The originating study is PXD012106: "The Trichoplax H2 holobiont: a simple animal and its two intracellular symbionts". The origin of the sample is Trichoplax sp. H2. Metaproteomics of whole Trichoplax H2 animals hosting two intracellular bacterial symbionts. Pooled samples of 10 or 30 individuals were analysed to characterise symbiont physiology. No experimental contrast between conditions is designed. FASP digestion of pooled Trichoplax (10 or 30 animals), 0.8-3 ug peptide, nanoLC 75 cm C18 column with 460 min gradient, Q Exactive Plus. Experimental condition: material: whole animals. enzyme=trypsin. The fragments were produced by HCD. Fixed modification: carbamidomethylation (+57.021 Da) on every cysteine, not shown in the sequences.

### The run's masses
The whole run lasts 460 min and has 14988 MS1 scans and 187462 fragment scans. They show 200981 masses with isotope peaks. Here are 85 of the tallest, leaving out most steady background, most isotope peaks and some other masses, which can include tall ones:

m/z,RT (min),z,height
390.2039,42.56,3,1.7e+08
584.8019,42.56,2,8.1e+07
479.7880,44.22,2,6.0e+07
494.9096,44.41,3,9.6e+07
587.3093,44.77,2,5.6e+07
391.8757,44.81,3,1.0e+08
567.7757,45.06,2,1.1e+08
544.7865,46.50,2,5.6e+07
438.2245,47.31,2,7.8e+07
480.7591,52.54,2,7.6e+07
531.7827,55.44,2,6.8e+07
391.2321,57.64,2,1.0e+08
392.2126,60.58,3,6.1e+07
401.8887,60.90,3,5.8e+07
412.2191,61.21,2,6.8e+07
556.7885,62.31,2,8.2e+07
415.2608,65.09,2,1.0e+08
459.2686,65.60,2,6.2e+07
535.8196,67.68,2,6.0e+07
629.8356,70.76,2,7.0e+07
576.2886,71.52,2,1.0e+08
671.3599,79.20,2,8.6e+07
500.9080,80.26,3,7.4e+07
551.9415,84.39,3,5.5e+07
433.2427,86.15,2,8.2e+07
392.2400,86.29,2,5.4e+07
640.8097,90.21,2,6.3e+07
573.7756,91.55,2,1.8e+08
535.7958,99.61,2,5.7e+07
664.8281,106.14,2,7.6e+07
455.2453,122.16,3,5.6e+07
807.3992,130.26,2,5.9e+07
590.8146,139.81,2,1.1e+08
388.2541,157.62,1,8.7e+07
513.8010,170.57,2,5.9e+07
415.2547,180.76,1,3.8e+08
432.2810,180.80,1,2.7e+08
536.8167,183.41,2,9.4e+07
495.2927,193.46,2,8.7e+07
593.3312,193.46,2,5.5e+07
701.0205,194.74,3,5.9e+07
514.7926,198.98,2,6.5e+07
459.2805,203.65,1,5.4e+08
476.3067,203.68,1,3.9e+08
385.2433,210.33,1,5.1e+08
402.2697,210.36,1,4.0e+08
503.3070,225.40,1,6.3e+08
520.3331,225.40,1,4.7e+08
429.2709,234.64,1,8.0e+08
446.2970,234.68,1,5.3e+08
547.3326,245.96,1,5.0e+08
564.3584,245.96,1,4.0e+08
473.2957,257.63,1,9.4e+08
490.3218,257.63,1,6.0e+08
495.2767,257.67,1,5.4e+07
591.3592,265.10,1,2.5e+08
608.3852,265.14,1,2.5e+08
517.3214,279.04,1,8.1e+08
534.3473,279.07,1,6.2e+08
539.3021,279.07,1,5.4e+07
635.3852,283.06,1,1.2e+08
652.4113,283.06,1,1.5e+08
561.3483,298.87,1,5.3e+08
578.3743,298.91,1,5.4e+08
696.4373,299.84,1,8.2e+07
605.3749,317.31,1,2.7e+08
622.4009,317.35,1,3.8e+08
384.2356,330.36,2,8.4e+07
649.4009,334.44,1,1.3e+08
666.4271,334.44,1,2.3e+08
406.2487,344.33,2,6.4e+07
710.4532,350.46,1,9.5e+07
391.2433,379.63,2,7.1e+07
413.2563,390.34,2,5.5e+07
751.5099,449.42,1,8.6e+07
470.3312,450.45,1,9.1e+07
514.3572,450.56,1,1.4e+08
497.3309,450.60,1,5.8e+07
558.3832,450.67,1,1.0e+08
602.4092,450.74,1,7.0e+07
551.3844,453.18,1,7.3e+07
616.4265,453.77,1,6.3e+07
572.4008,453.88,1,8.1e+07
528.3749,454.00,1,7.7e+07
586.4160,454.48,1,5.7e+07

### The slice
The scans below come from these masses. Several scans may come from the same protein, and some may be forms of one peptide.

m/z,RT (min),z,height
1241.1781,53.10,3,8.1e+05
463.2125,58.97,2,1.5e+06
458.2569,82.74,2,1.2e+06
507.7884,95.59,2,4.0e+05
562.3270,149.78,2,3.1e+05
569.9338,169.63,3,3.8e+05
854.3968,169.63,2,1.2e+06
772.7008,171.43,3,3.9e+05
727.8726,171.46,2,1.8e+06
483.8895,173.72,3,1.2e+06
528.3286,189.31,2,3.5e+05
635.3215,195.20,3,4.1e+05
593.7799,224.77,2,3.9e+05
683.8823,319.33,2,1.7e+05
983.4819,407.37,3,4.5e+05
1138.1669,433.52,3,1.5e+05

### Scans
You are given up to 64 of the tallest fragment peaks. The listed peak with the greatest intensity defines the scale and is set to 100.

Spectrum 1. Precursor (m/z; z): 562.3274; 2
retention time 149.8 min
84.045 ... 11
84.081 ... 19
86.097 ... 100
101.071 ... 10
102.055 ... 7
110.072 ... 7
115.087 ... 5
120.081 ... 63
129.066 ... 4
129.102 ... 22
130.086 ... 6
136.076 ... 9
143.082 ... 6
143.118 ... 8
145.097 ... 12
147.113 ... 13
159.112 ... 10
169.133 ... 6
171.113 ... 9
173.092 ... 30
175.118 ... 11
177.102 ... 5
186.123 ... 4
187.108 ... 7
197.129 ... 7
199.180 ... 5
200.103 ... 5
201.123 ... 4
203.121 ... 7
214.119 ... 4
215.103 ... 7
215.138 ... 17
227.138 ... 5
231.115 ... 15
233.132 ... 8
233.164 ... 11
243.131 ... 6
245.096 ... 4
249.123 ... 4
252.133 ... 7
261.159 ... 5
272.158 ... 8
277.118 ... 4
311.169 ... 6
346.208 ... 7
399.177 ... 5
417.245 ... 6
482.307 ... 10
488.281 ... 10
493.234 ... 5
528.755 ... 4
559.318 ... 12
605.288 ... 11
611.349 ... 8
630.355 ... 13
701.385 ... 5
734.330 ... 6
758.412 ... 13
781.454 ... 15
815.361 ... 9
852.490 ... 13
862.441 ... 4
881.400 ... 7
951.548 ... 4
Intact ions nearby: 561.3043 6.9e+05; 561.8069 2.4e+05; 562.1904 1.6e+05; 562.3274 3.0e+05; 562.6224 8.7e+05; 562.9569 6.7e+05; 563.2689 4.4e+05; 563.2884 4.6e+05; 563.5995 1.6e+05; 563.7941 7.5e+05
Peptide: TAVAGIEPLPR
Match confidence: 0.99
Marked peaks: 175.118 -> y1, 482.307 -> y4, 611.349 -> y5, 781.454 -> y7, 173.092 -> b2, 272.158 -> b3, 145.097 -> a2, 84.045 -> E-H2O immonium, 86.097 -> L/I immonium, 102.055 -> E immonium
Probable co-eluting peptide: APM[Oxidation]PETTALGAAAAAGAAK/3 at m/z 562.62, with 147.113 -> y1, 346.208 -> y4, 417.245 -> y5, 488.281 -> y6, 559.318 -> y7, 630.355 -> y8, 758.412 -> y10, 815.361 -> b8

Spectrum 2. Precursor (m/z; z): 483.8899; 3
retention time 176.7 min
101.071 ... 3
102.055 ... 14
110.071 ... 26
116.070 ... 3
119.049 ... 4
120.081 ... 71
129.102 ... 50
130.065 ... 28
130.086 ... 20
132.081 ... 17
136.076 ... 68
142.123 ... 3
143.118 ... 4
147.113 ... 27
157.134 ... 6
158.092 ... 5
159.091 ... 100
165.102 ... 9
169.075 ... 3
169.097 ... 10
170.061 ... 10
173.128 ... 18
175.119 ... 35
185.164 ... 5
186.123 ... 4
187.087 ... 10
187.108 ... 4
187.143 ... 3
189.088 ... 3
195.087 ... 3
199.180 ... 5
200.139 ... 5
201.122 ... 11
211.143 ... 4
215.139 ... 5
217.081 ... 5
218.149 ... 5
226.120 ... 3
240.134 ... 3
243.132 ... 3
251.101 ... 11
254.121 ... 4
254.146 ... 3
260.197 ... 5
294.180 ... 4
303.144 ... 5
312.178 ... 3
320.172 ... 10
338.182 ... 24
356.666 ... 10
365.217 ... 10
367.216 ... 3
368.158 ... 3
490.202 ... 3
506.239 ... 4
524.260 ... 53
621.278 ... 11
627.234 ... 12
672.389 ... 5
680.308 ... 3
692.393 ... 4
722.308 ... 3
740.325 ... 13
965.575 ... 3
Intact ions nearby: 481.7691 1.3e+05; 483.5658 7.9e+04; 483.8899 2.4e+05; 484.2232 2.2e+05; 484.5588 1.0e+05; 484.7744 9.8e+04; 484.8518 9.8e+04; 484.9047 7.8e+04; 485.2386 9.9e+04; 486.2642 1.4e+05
Peptide: none found

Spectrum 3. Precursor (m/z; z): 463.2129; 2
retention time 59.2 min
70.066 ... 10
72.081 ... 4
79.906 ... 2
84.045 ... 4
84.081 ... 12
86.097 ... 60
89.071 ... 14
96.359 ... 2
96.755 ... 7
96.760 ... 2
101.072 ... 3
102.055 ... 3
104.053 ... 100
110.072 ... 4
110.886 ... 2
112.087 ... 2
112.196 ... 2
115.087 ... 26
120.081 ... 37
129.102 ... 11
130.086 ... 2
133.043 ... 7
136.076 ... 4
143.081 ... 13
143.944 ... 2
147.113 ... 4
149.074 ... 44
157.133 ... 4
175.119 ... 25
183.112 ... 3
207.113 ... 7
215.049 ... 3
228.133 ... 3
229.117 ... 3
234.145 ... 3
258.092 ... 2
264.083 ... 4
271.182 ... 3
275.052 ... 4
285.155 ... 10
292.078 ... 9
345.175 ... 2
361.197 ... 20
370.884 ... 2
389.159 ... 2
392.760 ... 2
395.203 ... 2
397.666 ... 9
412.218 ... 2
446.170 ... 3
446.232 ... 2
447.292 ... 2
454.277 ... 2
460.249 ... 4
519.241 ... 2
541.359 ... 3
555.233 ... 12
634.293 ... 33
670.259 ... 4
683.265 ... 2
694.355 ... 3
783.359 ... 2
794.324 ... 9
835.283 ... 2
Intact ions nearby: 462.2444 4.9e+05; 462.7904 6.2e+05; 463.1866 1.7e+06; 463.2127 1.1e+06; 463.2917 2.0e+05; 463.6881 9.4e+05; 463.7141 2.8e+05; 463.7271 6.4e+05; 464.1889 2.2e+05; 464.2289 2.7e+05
Peptide: AALDCGYR
Match confidence: 0.99
Marked peaks: 175.119 -> y1, 395.203 -> y3, 555.233 -> y4, 670.259 -> y5, 143.081 -> b2, 115.087 -> a2, 446.170 -> LDCG internal, 86.097 -> L/I immonium, 112.087 -> R-NH3 immonium, 133.043 -> C(cam) immonium, 136.076 -> Y immonium

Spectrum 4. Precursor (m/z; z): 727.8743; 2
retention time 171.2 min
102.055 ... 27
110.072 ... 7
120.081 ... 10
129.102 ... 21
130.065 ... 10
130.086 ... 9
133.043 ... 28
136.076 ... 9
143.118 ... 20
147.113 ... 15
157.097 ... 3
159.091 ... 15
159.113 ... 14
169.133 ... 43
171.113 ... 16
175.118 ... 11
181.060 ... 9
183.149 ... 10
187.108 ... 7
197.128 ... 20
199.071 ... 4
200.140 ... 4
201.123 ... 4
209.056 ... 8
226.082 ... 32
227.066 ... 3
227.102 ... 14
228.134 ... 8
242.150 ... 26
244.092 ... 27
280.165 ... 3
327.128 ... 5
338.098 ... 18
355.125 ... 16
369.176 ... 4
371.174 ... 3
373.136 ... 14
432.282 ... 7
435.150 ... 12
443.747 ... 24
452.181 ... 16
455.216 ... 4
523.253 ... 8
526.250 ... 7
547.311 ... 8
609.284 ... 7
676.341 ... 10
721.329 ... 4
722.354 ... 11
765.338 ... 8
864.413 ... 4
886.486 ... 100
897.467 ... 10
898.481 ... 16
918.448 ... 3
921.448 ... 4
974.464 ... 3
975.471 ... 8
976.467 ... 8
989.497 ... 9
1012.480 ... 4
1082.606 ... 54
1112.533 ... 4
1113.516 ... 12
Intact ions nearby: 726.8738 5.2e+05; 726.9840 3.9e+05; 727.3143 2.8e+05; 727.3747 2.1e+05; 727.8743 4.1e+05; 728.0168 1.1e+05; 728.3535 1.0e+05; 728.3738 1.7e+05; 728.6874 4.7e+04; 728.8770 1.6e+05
Peptide: ENEPVPLEDATIK
Match confidence: 0.99
Marked peaks: 147.113 -> y1, 432.282 -> y4, 547.311 -> y5, 886.486 -> y8, 443.747 -> y8 2+, 1082.606 -> y10, 244.092 -> b2, 373.136 -> b3, 129.102 -> y1-H2O, 130.086 -> y1-NH3, 226.082 -> b2-H2O, 227.066 -> b2-NH3, 355.125 -> b3-H2O, 452.181 -> b4-H2O, 102.055 -> a1, 169.133 -> PV-CO internal, 197.128 -> PV internal, 227.102 -> EP internal, 455.216 -> PLED internal, 526.250 -> PLEDA internal

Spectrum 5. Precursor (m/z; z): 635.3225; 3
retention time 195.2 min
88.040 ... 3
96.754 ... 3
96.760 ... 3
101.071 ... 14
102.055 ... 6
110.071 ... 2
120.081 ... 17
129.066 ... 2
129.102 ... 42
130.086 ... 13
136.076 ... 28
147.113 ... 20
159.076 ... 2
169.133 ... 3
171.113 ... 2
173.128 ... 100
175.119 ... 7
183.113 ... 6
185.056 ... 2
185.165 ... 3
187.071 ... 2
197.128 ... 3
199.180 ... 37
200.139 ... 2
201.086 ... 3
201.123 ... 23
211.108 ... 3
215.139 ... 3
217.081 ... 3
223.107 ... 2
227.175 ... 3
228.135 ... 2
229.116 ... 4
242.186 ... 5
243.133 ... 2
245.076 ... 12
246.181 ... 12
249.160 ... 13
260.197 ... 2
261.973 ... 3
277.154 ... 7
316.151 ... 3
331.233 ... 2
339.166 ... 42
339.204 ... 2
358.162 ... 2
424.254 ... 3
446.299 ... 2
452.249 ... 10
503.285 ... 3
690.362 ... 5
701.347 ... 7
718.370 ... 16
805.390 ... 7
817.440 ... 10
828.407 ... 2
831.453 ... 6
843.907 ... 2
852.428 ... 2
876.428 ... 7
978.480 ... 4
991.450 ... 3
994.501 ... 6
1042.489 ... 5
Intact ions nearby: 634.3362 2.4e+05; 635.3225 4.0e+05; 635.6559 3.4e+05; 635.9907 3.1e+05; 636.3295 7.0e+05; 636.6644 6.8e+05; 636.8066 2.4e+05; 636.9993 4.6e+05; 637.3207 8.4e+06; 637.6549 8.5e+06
Peptide: SLDEIKNLDADDESLVK
Match confidence: 0.99
Marked peaks: 147.113 -> y1, 246.181 -> y2, 446.299 -> y4, 690.362 -> y6, 805.390 -> y7, 876.428 -> y8, 991.450 -> y9, 852.428 -> y15 2+, 201.123 -> b2, 316.151 -> b3, 129.102 -> y1-H2O, 130.086 -> y1-NH3, 215.139 -> y4-NH3 2+, 843.907 -> y15-NH3 2+, 183.113 -> b2-H2O, 173.128 -> a2, 358.162 -> LDE internal, 88.040 -> D immonium, 102.055 -> E immonium

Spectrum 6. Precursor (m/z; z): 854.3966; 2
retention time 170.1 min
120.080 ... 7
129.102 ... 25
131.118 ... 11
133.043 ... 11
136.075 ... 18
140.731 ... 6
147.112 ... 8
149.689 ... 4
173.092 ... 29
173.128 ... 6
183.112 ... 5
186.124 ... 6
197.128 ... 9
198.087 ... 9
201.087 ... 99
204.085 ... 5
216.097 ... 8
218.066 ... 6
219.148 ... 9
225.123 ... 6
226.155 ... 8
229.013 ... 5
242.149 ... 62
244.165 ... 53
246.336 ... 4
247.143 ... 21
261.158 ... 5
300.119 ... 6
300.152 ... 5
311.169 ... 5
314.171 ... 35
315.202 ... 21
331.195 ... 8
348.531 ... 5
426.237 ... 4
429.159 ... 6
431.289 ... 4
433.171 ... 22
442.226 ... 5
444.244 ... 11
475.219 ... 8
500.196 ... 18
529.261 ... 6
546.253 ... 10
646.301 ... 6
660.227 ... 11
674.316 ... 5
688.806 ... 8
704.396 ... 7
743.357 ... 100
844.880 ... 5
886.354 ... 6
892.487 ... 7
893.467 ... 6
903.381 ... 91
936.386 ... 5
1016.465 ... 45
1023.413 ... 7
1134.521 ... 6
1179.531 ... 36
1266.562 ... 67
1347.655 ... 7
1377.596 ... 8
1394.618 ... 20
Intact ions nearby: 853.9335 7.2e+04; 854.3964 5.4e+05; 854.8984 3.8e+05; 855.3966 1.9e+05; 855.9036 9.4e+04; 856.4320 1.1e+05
Peptide: AEIQSYLCPSDEAPK
Match confidence: 0.99
Marked peaks: 147.112 -> y1, 244.165 -> y2, 315.202 -> y3, 444.244 -> y4, 646.301 -> y6, 743.357 -> y7, 903.381 -> y8, 1016.465 -> y9, 1179.531 -> y10, 1266.562 -> y11, 1394.618 -> y12, 201.087 -> b2, 314.171 -> b3, 442.226 -> b4, 529.261 -> b5, 129.102 -> y1-H2O, 226.155 -> y2-H2O, 426.237 -> y4-H2O, 886.354 -> y8-NH3, 1377.596 -> y12-NH3, 688.806 -> y12-H2O 2+, 674.316 -> b6-H2O, 173.092 -> a2, 198.087 -> QS-H2O internal, 216.097 -> QS internal, 242.149 -> IQ internal, 300.119 -> PSD internal, 429.159 -> PSDE internal, 500.196 -> PSDEA internal, 133.043 -> C(cam) immonium, 136.075 -> Y immonium

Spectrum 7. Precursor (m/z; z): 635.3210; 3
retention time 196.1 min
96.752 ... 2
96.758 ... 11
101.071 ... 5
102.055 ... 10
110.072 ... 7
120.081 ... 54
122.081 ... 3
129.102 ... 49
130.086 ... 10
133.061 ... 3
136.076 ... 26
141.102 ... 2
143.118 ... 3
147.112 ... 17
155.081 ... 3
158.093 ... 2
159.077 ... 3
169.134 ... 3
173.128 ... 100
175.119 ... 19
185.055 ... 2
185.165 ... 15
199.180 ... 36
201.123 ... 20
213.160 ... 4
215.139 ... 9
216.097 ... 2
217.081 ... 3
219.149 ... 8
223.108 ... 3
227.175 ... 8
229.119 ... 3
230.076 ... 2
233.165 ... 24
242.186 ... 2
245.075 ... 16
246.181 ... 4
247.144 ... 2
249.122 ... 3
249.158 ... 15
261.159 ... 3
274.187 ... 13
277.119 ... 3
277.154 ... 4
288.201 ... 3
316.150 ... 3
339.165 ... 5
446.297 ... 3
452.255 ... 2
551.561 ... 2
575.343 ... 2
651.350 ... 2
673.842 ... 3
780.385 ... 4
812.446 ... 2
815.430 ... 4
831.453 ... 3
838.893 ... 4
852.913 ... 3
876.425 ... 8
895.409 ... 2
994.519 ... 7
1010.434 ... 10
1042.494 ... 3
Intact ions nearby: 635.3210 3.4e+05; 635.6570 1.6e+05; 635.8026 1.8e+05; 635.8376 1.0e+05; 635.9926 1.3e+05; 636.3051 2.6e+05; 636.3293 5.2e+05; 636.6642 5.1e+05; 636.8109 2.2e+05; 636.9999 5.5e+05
The same precursor as scan 5. Shared peaks include scan 5's b2, b3, y1, y2, y4 and y8.
Peptide: SLDEIKNLDADDESLVK
Match confidence: 0.99
Marked peaks: 147.112 -> y1, 246.181 -> y2, 446.297 -> y4, 575.343 -> y5, 876.425 -> y8, 673.842 -> y12 2+, 201.123 -> b2, 316.150 -> b3, 129.102 -> y1-H2O, 130.086 -> y1-NH3, 215.139 -> y4-NH3 2+, 173.128 -> a2, 102.055 -> E immonium

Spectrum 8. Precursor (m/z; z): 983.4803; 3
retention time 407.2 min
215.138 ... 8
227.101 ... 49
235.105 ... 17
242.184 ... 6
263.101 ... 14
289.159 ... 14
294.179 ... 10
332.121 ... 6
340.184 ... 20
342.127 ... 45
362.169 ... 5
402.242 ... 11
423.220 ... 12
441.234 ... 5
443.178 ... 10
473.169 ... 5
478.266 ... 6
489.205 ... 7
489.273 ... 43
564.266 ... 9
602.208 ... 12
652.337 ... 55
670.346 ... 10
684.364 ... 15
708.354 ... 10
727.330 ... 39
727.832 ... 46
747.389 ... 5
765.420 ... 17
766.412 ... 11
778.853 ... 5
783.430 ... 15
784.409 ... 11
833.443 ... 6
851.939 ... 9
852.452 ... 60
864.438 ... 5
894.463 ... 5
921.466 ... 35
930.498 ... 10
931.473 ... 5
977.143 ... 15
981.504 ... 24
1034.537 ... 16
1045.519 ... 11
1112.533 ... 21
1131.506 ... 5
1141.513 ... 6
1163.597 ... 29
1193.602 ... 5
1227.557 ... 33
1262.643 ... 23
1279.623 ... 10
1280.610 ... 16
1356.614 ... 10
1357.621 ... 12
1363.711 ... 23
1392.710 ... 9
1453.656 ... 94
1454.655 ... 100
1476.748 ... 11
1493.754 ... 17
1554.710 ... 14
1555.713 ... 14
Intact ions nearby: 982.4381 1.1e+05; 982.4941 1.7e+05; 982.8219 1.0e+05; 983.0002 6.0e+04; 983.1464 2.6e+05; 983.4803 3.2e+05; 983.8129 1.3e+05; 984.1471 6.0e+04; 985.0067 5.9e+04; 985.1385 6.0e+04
Peptide: IKENAQVFDFSLTPEDM[Oxidation]DSIYSLNR
Match confidence: 0.90
Marked peaks: 289.159 -> y2, 402.242 -> y3, 489.273 -> y4, 652.337 -> y5, 765.420 -> y6, 852.452 -> y7, 242.184 -> b2, 684.364 -> b6, 783.430 -> b7, 930.498 -> b8, 1045.519 -> b9, 1279.623 -> b11, 1392.710 -> b12, 1493.754 -> b13, 342.127 -> PED internal, 362.169 -> VFD internal, 441.234 -> LTPE internal

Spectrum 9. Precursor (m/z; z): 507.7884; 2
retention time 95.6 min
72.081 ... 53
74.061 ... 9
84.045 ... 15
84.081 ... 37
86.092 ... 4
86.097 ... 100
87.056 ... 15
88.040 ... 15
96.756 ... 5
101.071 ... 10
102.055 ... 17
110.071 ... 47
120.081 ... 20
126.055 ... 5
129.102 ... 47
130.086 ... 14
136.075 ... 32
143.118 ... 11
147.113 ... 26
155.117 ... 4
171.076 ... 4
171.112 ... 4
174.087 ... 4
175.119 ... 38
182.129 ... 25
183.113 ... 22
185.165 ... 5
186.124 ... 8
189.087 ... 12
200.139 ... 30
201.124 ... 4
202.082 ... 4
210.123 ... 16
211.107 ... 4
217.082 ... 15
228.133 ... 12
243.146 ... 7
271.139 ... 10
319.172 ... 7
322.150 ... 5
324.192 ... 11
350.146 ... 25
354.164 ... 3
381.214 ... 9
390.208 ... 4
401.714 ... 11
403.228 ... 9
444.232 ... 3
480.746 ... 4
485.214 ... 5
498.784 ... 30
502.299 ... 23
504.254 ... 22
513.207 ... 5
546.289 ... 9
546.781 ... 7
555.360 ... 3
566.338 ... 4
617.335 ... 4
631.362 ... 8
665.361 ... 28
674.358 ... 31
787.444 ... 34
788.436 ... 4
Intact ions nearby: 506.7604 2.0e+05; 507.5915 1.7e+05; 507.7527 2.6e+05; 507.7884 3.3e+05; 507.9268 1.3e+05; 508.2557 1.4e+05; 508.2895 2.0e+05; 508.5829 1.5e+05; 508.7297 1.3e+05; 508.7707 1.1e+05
Peptide: QVLGLNASGR
Match confidence: 0.99
Marked peaks: 175.119 -> y1, 319.172 -> y3, 390.208 -> y4, 504.254 -> y5, 617.335 -> y6, 674.358 -> y7, 787.444 -> y8, 228.133 -> b2, 210.123 -> b2-H2O, 211.107 -> b2-NH3, 324.192 -> b3-NH3, 381.214 -> b4-NH3, 101.071 -> a1, 200.139 -> a2, 498.784 -> p-H2O 2+, 143.118 -> LG-CO internal, 171.112 -> LG internal, 72.081 -> V immonium, 84.045 -> Q-NH3 immonium, 86.097 -> L/I immonium, 87.056 -> N immonium

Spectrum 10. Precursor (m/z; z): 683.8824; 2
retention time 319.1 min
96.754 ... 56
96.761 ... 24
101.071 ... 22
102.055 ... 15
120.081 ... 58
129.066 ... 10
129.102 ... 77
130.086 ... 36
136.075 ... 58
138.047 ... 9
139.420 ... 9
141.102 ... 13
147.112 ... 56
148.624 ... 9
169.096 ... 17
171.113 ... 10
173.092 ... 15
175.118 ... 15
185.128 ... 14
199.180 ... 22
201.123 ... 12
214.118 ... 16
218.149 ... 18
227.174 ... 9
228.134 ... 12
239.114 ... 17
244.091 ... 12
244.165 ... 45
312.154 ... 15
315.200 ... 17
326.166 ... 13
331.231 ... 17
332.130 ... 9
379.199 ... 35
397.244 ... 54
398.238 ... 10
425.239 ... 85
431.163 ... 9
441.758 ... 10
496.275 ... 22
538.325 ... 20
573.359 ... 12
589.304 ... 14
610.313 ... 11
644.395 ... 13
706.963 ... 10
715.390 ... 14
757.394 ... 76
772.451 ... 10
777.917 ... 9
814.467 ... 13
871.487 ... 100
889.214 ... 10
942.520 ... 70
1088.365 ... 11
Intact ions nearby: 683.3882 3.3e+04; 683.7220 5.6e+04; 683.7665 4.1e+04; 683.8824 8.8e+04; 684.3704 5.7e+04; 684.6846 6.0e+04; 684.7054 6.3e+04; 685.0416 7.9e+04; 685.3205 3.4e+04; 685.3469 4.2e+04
Peptide: [Gln->pyro-Glu]-QSLLAGVDLTAAPK
Match confidence: 0.99
Marked peaks: 147.112 -> y1, 244.165 -> y2, 315.200 -> y3, 715.390 -> y7, 814.467 -> y8, 871.487 -> y9, 942.520 -> y10, 312.154 -> b3, 425.239 -> b4, 496.275 -> b5, 129.102 -> y1-H2O, 130.086 -> y1-NH3, 397.244 -> a4, 228.134 -> AGV internal, 101.071 -> Q immonium
Probable co-eluting peptide: VPIDIVDGINDQQALELAK/3 at m/z 684.37, with 218.149 -> y2, 331.231 -> y3, 538.325 -> b5, 573.359 -> y5, 644.395 -> y6, 772.451 -> y7

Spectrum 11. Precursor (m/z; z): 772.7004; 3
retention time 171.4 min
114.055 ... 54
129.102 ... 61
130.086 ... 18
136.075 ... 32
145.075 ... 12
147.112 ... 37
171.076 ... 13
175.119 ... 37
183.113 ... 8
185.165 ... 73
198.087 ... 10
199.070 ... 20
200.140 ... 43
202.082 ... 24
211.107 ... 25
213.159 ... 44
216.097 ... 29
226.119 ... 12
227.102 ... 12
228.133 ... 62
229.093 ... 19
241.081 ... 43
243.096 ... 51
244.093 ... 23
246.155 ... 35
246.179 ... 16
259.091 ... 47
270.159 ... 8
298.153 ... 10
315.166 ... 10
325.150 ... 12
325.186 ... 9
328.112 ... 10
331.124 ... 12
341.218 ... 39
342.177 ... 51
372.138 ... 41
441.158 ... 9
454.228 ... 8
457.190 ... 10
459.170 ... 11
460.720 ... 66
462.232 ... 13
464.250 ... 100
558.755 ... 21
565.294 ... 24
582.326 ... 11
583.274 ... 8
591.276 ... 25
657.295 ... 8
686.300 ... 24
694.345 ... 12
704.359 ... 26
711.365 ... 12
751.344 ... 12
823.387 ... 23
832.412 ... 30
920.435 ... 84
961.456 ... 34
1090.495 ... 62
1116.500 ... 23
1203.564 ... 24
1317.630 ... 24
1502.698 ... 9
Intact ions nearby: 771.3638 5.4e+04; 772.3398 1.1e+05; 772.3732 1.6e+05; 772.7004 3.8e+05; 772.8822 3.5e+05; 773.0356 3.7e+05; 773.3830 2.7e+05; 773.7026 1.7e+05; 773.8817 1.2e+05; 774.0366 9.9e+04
Peptide: [Acetyl]-AEESNIKPLNEEPEETPGYK
Match confidence: 0.99
Marked peaks: 147.112 -> y1, 464.250 -> y4, 565.294 -> y5, 694.345 -> y6, 823.387 -> y7, 920.435 -> y8, 460.720 -> y8 2+, 1502.698 -> y13, 114.055 -> b1, 243.096 -> b2, 372.138 -> b3, 459.170 -> b4, 686.300 -> b6, 129.102 -> y1-H2O, 130.086 -> y1-NH3, 441.158 -> b4-H2O, 315.166 -> SNI internal, 325.186 -> PLN internal, 331.124 -> ESN internal, 454.228 -> PLNE internal, 457.190 -> PEET internal, 583.274 -> PLNEE internal, 136.075 -> Y immonium

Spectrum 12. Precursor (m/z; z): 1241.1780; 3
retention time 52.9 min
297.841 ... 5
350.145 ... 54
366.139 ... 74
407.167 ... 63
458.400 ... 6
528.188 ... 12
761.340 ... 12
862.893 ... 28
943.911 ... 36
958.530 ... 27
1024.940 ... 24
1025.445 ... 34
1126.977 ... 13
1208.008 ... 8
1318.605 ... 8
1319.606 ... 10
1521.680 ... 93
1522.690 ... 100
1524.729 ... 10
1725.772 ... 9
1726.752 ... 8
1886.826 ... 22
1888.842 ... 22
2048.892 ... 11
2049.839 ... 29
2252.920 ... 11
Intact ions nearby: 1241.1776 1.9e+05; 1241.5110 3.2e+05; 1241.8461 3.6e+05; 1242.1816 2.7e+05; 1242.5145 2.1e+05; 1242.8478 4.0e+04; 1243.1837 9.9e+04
Peptide: none found

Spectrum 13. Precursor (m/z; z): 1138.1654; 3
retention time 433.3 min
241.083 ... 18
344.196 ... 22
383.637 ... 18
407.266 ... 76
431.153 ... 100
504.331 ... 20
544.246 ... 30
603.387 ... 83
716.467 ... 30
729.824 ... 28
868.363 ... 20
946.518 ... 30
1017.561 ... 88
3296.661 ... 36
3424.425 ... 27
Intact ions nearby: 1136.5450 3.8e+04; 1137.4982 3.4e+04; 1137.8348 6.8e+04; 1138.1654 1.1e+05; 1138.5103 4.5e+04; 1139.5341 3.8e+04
Peptide: not identified

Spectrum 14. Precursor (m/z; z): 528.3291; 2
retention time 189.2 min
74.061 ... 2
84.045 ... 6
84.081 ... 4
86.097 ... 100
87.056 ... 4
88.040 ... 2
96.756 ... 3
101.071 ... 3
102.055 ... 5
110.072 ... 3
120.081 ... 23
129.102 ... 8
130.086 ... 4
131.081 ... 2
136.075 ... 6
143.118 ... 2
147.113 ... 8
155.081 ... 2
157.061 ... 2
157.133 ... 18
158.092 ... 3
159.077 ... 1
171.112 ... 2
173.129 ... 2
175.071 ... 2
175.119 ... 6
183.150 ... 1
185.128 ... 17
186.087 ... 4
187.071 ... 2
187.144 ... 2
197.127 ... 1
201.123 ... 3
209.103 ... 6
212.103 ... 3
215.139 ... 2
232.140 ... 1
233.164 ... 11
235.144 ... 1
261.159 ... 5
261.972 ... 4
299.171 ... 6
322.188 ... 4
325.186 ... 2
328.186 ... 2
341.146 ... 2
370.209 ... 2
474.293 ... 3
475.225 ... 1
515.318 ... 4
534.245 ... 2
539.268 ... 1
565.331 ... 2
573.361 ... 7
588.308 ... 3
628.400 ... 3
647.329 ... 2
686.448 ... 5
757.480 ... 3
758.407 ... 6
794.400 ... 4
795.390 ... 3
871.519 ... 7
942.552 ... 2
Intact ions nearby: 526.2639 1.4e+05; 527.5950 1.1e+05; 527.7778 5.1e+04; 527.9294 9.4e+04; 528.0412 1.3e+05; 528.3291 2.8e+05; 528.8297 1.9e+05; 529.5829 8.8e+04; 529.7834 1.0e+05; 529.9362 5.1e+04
Peptide: IANAIVDIVK
Match confidence: 0.99
Marked peaks: 147.113 -> y1, 474.293 -> y4, 573.361 -> y5, 686.448 -> y6, 757.480 -> y7, 871.519 -> y8, 942.552 -> y9, 185.128 -> b2, 299.171 -> b3, 370.209 -> b4, 129.102 -> y1-H2O, 130.086 -> y1-NH3, 565.331 -> b6-NH3, 157.133 -> a2, 158.092 -> AN-CO internal, 186.087 -> AN internal, 328.186 -> IVD internal, 84.081 -> K-NH3 immonium, 86.097 -> L/I immonium, 87.056 -> N immonium, 88.040 -> D immonium

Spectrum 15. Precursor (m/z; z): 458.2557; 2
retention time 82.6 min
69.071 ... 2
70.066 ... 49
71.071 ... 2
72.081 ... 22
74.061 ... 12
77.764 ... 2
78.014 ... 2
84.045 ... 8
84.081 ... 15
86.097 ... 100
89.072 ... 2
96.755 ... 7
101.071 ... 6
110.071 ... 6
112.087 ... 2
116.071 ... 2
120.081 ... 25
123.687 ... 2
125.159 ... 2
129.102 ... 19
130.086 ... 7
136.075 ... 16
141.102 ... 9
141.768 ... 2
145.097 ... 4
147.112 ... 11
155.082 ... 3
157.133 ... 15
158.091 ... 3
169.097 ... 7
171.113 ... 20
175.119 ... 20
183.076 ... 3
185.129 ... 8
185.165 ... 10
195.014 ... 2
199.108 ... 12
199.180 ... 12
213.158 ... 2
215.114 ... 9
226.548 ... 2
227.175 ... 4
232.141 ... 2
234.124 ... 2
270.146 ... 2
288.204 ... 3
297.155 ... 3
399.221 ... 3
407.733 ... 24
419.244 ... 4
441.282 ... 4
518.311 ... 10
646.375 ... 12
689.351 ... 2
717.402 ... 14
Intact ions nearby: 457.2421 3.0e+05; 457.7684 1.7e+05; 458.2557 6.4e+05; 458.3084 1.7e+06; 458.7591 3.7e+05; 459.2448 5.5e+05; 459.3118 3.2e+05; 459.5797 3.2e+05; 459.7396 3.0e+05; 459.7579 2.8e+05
Peptide: TPAQVMIR
Match confidence: 0.99
Marked peaks: 175.119 -> y1, 288.204 -> y2, 419.244 -> y3, 518.311 -> y4, 646.375 -> y5, 717.402 -> y6, 407.733 -> y7 2+, 199.108 -> b2, 270.146 -> b3, 158.091 -> y1-NH3, 399.221 -> y7-NH3 2+, 74.061 -> a1, 171.113 -> a2, 141.102 -> PA-CO internal, 169.097 -> PA internal, 297.155 -> PAQ internal, 70.066 -> P immonium, 72.081 -> V immonium, 84.045 -> Q-NH3 immonium, 86.097 -> L/I immonium, 101.071 -> Q immonium, 112.087 -> R-NH3 immonium

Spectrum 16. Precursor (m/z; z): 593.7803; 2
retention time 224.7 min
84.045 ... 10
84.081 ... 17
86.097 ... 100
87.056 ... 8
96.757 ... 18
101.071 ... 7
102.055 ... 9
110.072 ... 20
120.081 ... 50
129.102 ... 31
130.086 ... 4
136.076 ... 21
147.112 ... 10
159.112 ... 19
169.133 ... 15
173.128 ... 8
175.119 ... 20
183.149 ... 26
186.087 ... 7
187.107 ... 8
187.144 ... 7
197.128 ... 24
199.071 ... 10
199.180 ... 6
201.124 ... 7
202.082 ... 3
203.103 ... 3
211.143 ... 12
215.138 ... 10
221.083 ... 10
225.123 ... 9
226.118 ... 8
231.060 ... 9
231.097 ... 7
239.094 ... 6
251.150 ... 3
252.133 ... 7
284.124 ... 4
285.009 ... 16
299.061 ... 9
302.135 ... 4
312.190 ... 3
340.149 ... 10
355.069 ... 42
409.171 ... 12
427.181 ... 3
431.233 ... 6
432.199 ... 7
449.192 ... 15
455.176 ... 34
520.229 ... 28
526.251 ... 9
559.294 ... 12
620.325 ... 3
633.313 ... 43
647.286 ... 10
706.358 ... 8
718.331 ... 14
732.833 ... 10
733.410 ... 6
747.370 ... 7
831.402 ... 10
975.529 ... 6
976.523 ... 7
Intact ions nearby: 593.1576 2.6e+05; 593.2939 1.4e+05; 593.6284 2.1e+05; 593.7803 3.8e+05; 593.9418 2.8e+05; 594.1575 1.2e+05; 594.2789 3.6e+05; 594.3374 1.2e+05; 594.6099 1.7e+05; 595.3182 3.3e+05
Peptide: [Gln->pyro-Glu]-QIDDVLANCR
Match confidence: 0.99
Marked peaks: 175.119 -> y1, 449.192 -> y3, 520.229 -> y4, 633.313 -> y5, 225.123 -> b2, 340.149 -> b3, 455.176 -> b4, 84.045 -> a1, 197.128 -> a2, 427.181 -> a4, 86.097 -> L/I immonium, 87.056 -> N immonium, 101.071 -> Q immonium

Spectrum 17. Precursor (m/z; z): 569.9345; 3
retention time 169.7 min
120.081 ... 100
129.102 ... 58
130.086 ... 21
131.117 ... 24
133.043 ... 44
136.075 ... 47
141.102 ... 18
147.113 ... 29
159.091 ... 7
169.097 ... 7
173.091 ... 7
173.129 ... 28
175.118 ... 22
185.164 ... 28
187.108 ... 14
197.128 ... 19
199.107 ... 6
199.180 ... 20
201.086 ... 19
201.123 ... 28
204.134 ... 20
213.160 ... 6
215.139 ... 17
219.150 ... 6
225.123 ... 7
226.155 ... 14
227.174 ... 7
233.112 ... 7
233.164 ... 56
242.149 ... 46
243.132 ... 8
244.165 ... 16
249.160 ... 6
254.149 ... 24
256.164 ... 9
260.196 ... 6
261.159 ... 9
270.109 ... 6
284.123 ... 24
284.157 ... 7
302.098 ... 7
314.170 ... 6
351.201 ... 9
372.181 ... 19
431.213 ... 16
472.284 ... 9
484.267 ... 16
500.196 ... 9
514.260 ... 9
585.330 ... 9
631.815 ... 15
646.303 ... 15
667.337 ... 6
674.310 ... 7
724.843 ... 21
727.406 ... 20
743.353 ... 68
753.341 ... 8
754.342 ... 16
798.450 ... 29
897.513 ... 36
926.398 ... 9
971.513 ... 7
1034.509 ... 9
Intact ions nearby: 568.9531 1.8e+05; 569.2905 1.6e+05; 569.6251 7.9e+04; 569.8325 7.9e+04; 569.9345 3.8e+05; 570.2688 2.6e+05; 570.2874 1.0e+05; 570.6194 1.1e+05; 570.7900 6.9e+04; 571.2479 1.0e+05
The same neutral mass as scan 6, in a different charge state and at about the same time. Shared peaks include scan 6's b2, b3, y1, y2, y6 and y7.
Peptide: AEIQSYLCPSDEAPK
Match confidence: 0.90
Marked peaks: 147.113 -> y1, 244.165 -> y2, 646.303 -> y6, 743.353 -> y7, 372.181 -> y7 2+, 201.086 -> b2, 314.170 -> b3, 129.102 -> y1-H2O, 130.086 -> y1-NH3, 226.155 -> y2-H2O, 674.310 -> b6-H2O, 173.091 -> a2, 500.196 -> PSDEA internal, 133.043 -> C(cam) immonium, 136.075 -> Y immonium

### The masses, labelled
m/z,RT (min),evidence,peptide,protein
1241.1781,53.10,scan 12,not assigned,-
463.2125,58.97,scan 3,AALDCGYR,NADP-dependent oxidoreductase domain-containing protein (B3S4W9)
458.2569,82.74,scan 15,TPAQVMIR,NADP-dependent oxidoreductase domain-containing protein (B3S4W9)
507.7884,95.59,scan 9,QVLGLNASGR,Gamma-glutamyltransferase (B3SCY5)
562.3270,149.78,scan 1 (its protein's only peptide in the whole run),TAVAGIEPLPR,WD repeat-containing protein 90 (B3RPT0) (rests on one peptide)
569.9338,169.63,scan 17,AEIQSYLCPSDEAPK,Rho GDP-dissociation inhibitor 3 (B3RMN4)
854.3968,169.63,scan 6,AEIQSYLCPSDEAPK,Rho GDP-dissociation inhibitor 3 (B3RMN4)
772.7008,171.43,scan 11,[Acetyl]-AEESNIKPLNEEPEETPGYK,Rho GDP-dissociation inhibitor 3 (B3RMN4)
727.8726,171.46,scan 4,ENEPVPLEDATIK,NADP-dependent oxidoreductase domain-containing protein (B3S4W9)
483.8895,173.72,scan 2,not assigned,-
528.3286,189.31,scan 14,IANAIVDIVK,Gamma-glutamyltransferase (B3SCY5)
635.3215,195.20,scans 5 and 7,SLDEIKNLDADDESLVK,Rho GDP-dissociation inhibitor 3 (B3RMN4)
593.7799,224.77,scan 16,[Gln->pyro-Glu]-QIDDVLANCR,NADP-dependent oxidoreductase domain-containing protein (B3S4W9)
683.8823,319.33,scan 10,[Gln->pyro-Glu]-QSLLAGVDLTAAPK,Rho GDP-dissociation inhibitor 3 (B3RMN4)
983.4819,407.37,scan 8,IKENAQVFDFSLTPEDM[Oxidation]DSIYSLNR,NADP-dependent oxidoreductase domain-containing protein (B3S4W9)
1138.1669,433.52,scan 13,not assigned,-

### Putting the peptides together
- Scans 3, 4, 8, 15 and 16: 5 peptides of NADP-dependent oxidoreductase domain-containing protein (TRIADDRAFT_29280, B3S4W9, Trichoplax adhaerens). These scans cover residues 36-43, 169-178, 224-236, 245-252 and 271-295 of its 326 residues.
- Scans 5, 6, 7, 10, 11 and 17: 4 peptides of Rho GDP-dissociation inhibitor 3 (TRIADDRAFT_20518, B3RMN4, Trichoplax adhaerens). These scans cover residues 2-21, 27-43, 46-59 and 147-161 of its 197 residues.
- Scans 9 and 14: 2 peptides of Gamma-glutamyltransferase (TRIADDRAFT_62141, B3SCY5, Trichoplax adhaerens). These scans cover residues 69-78 and 209-218 of its 542 residues.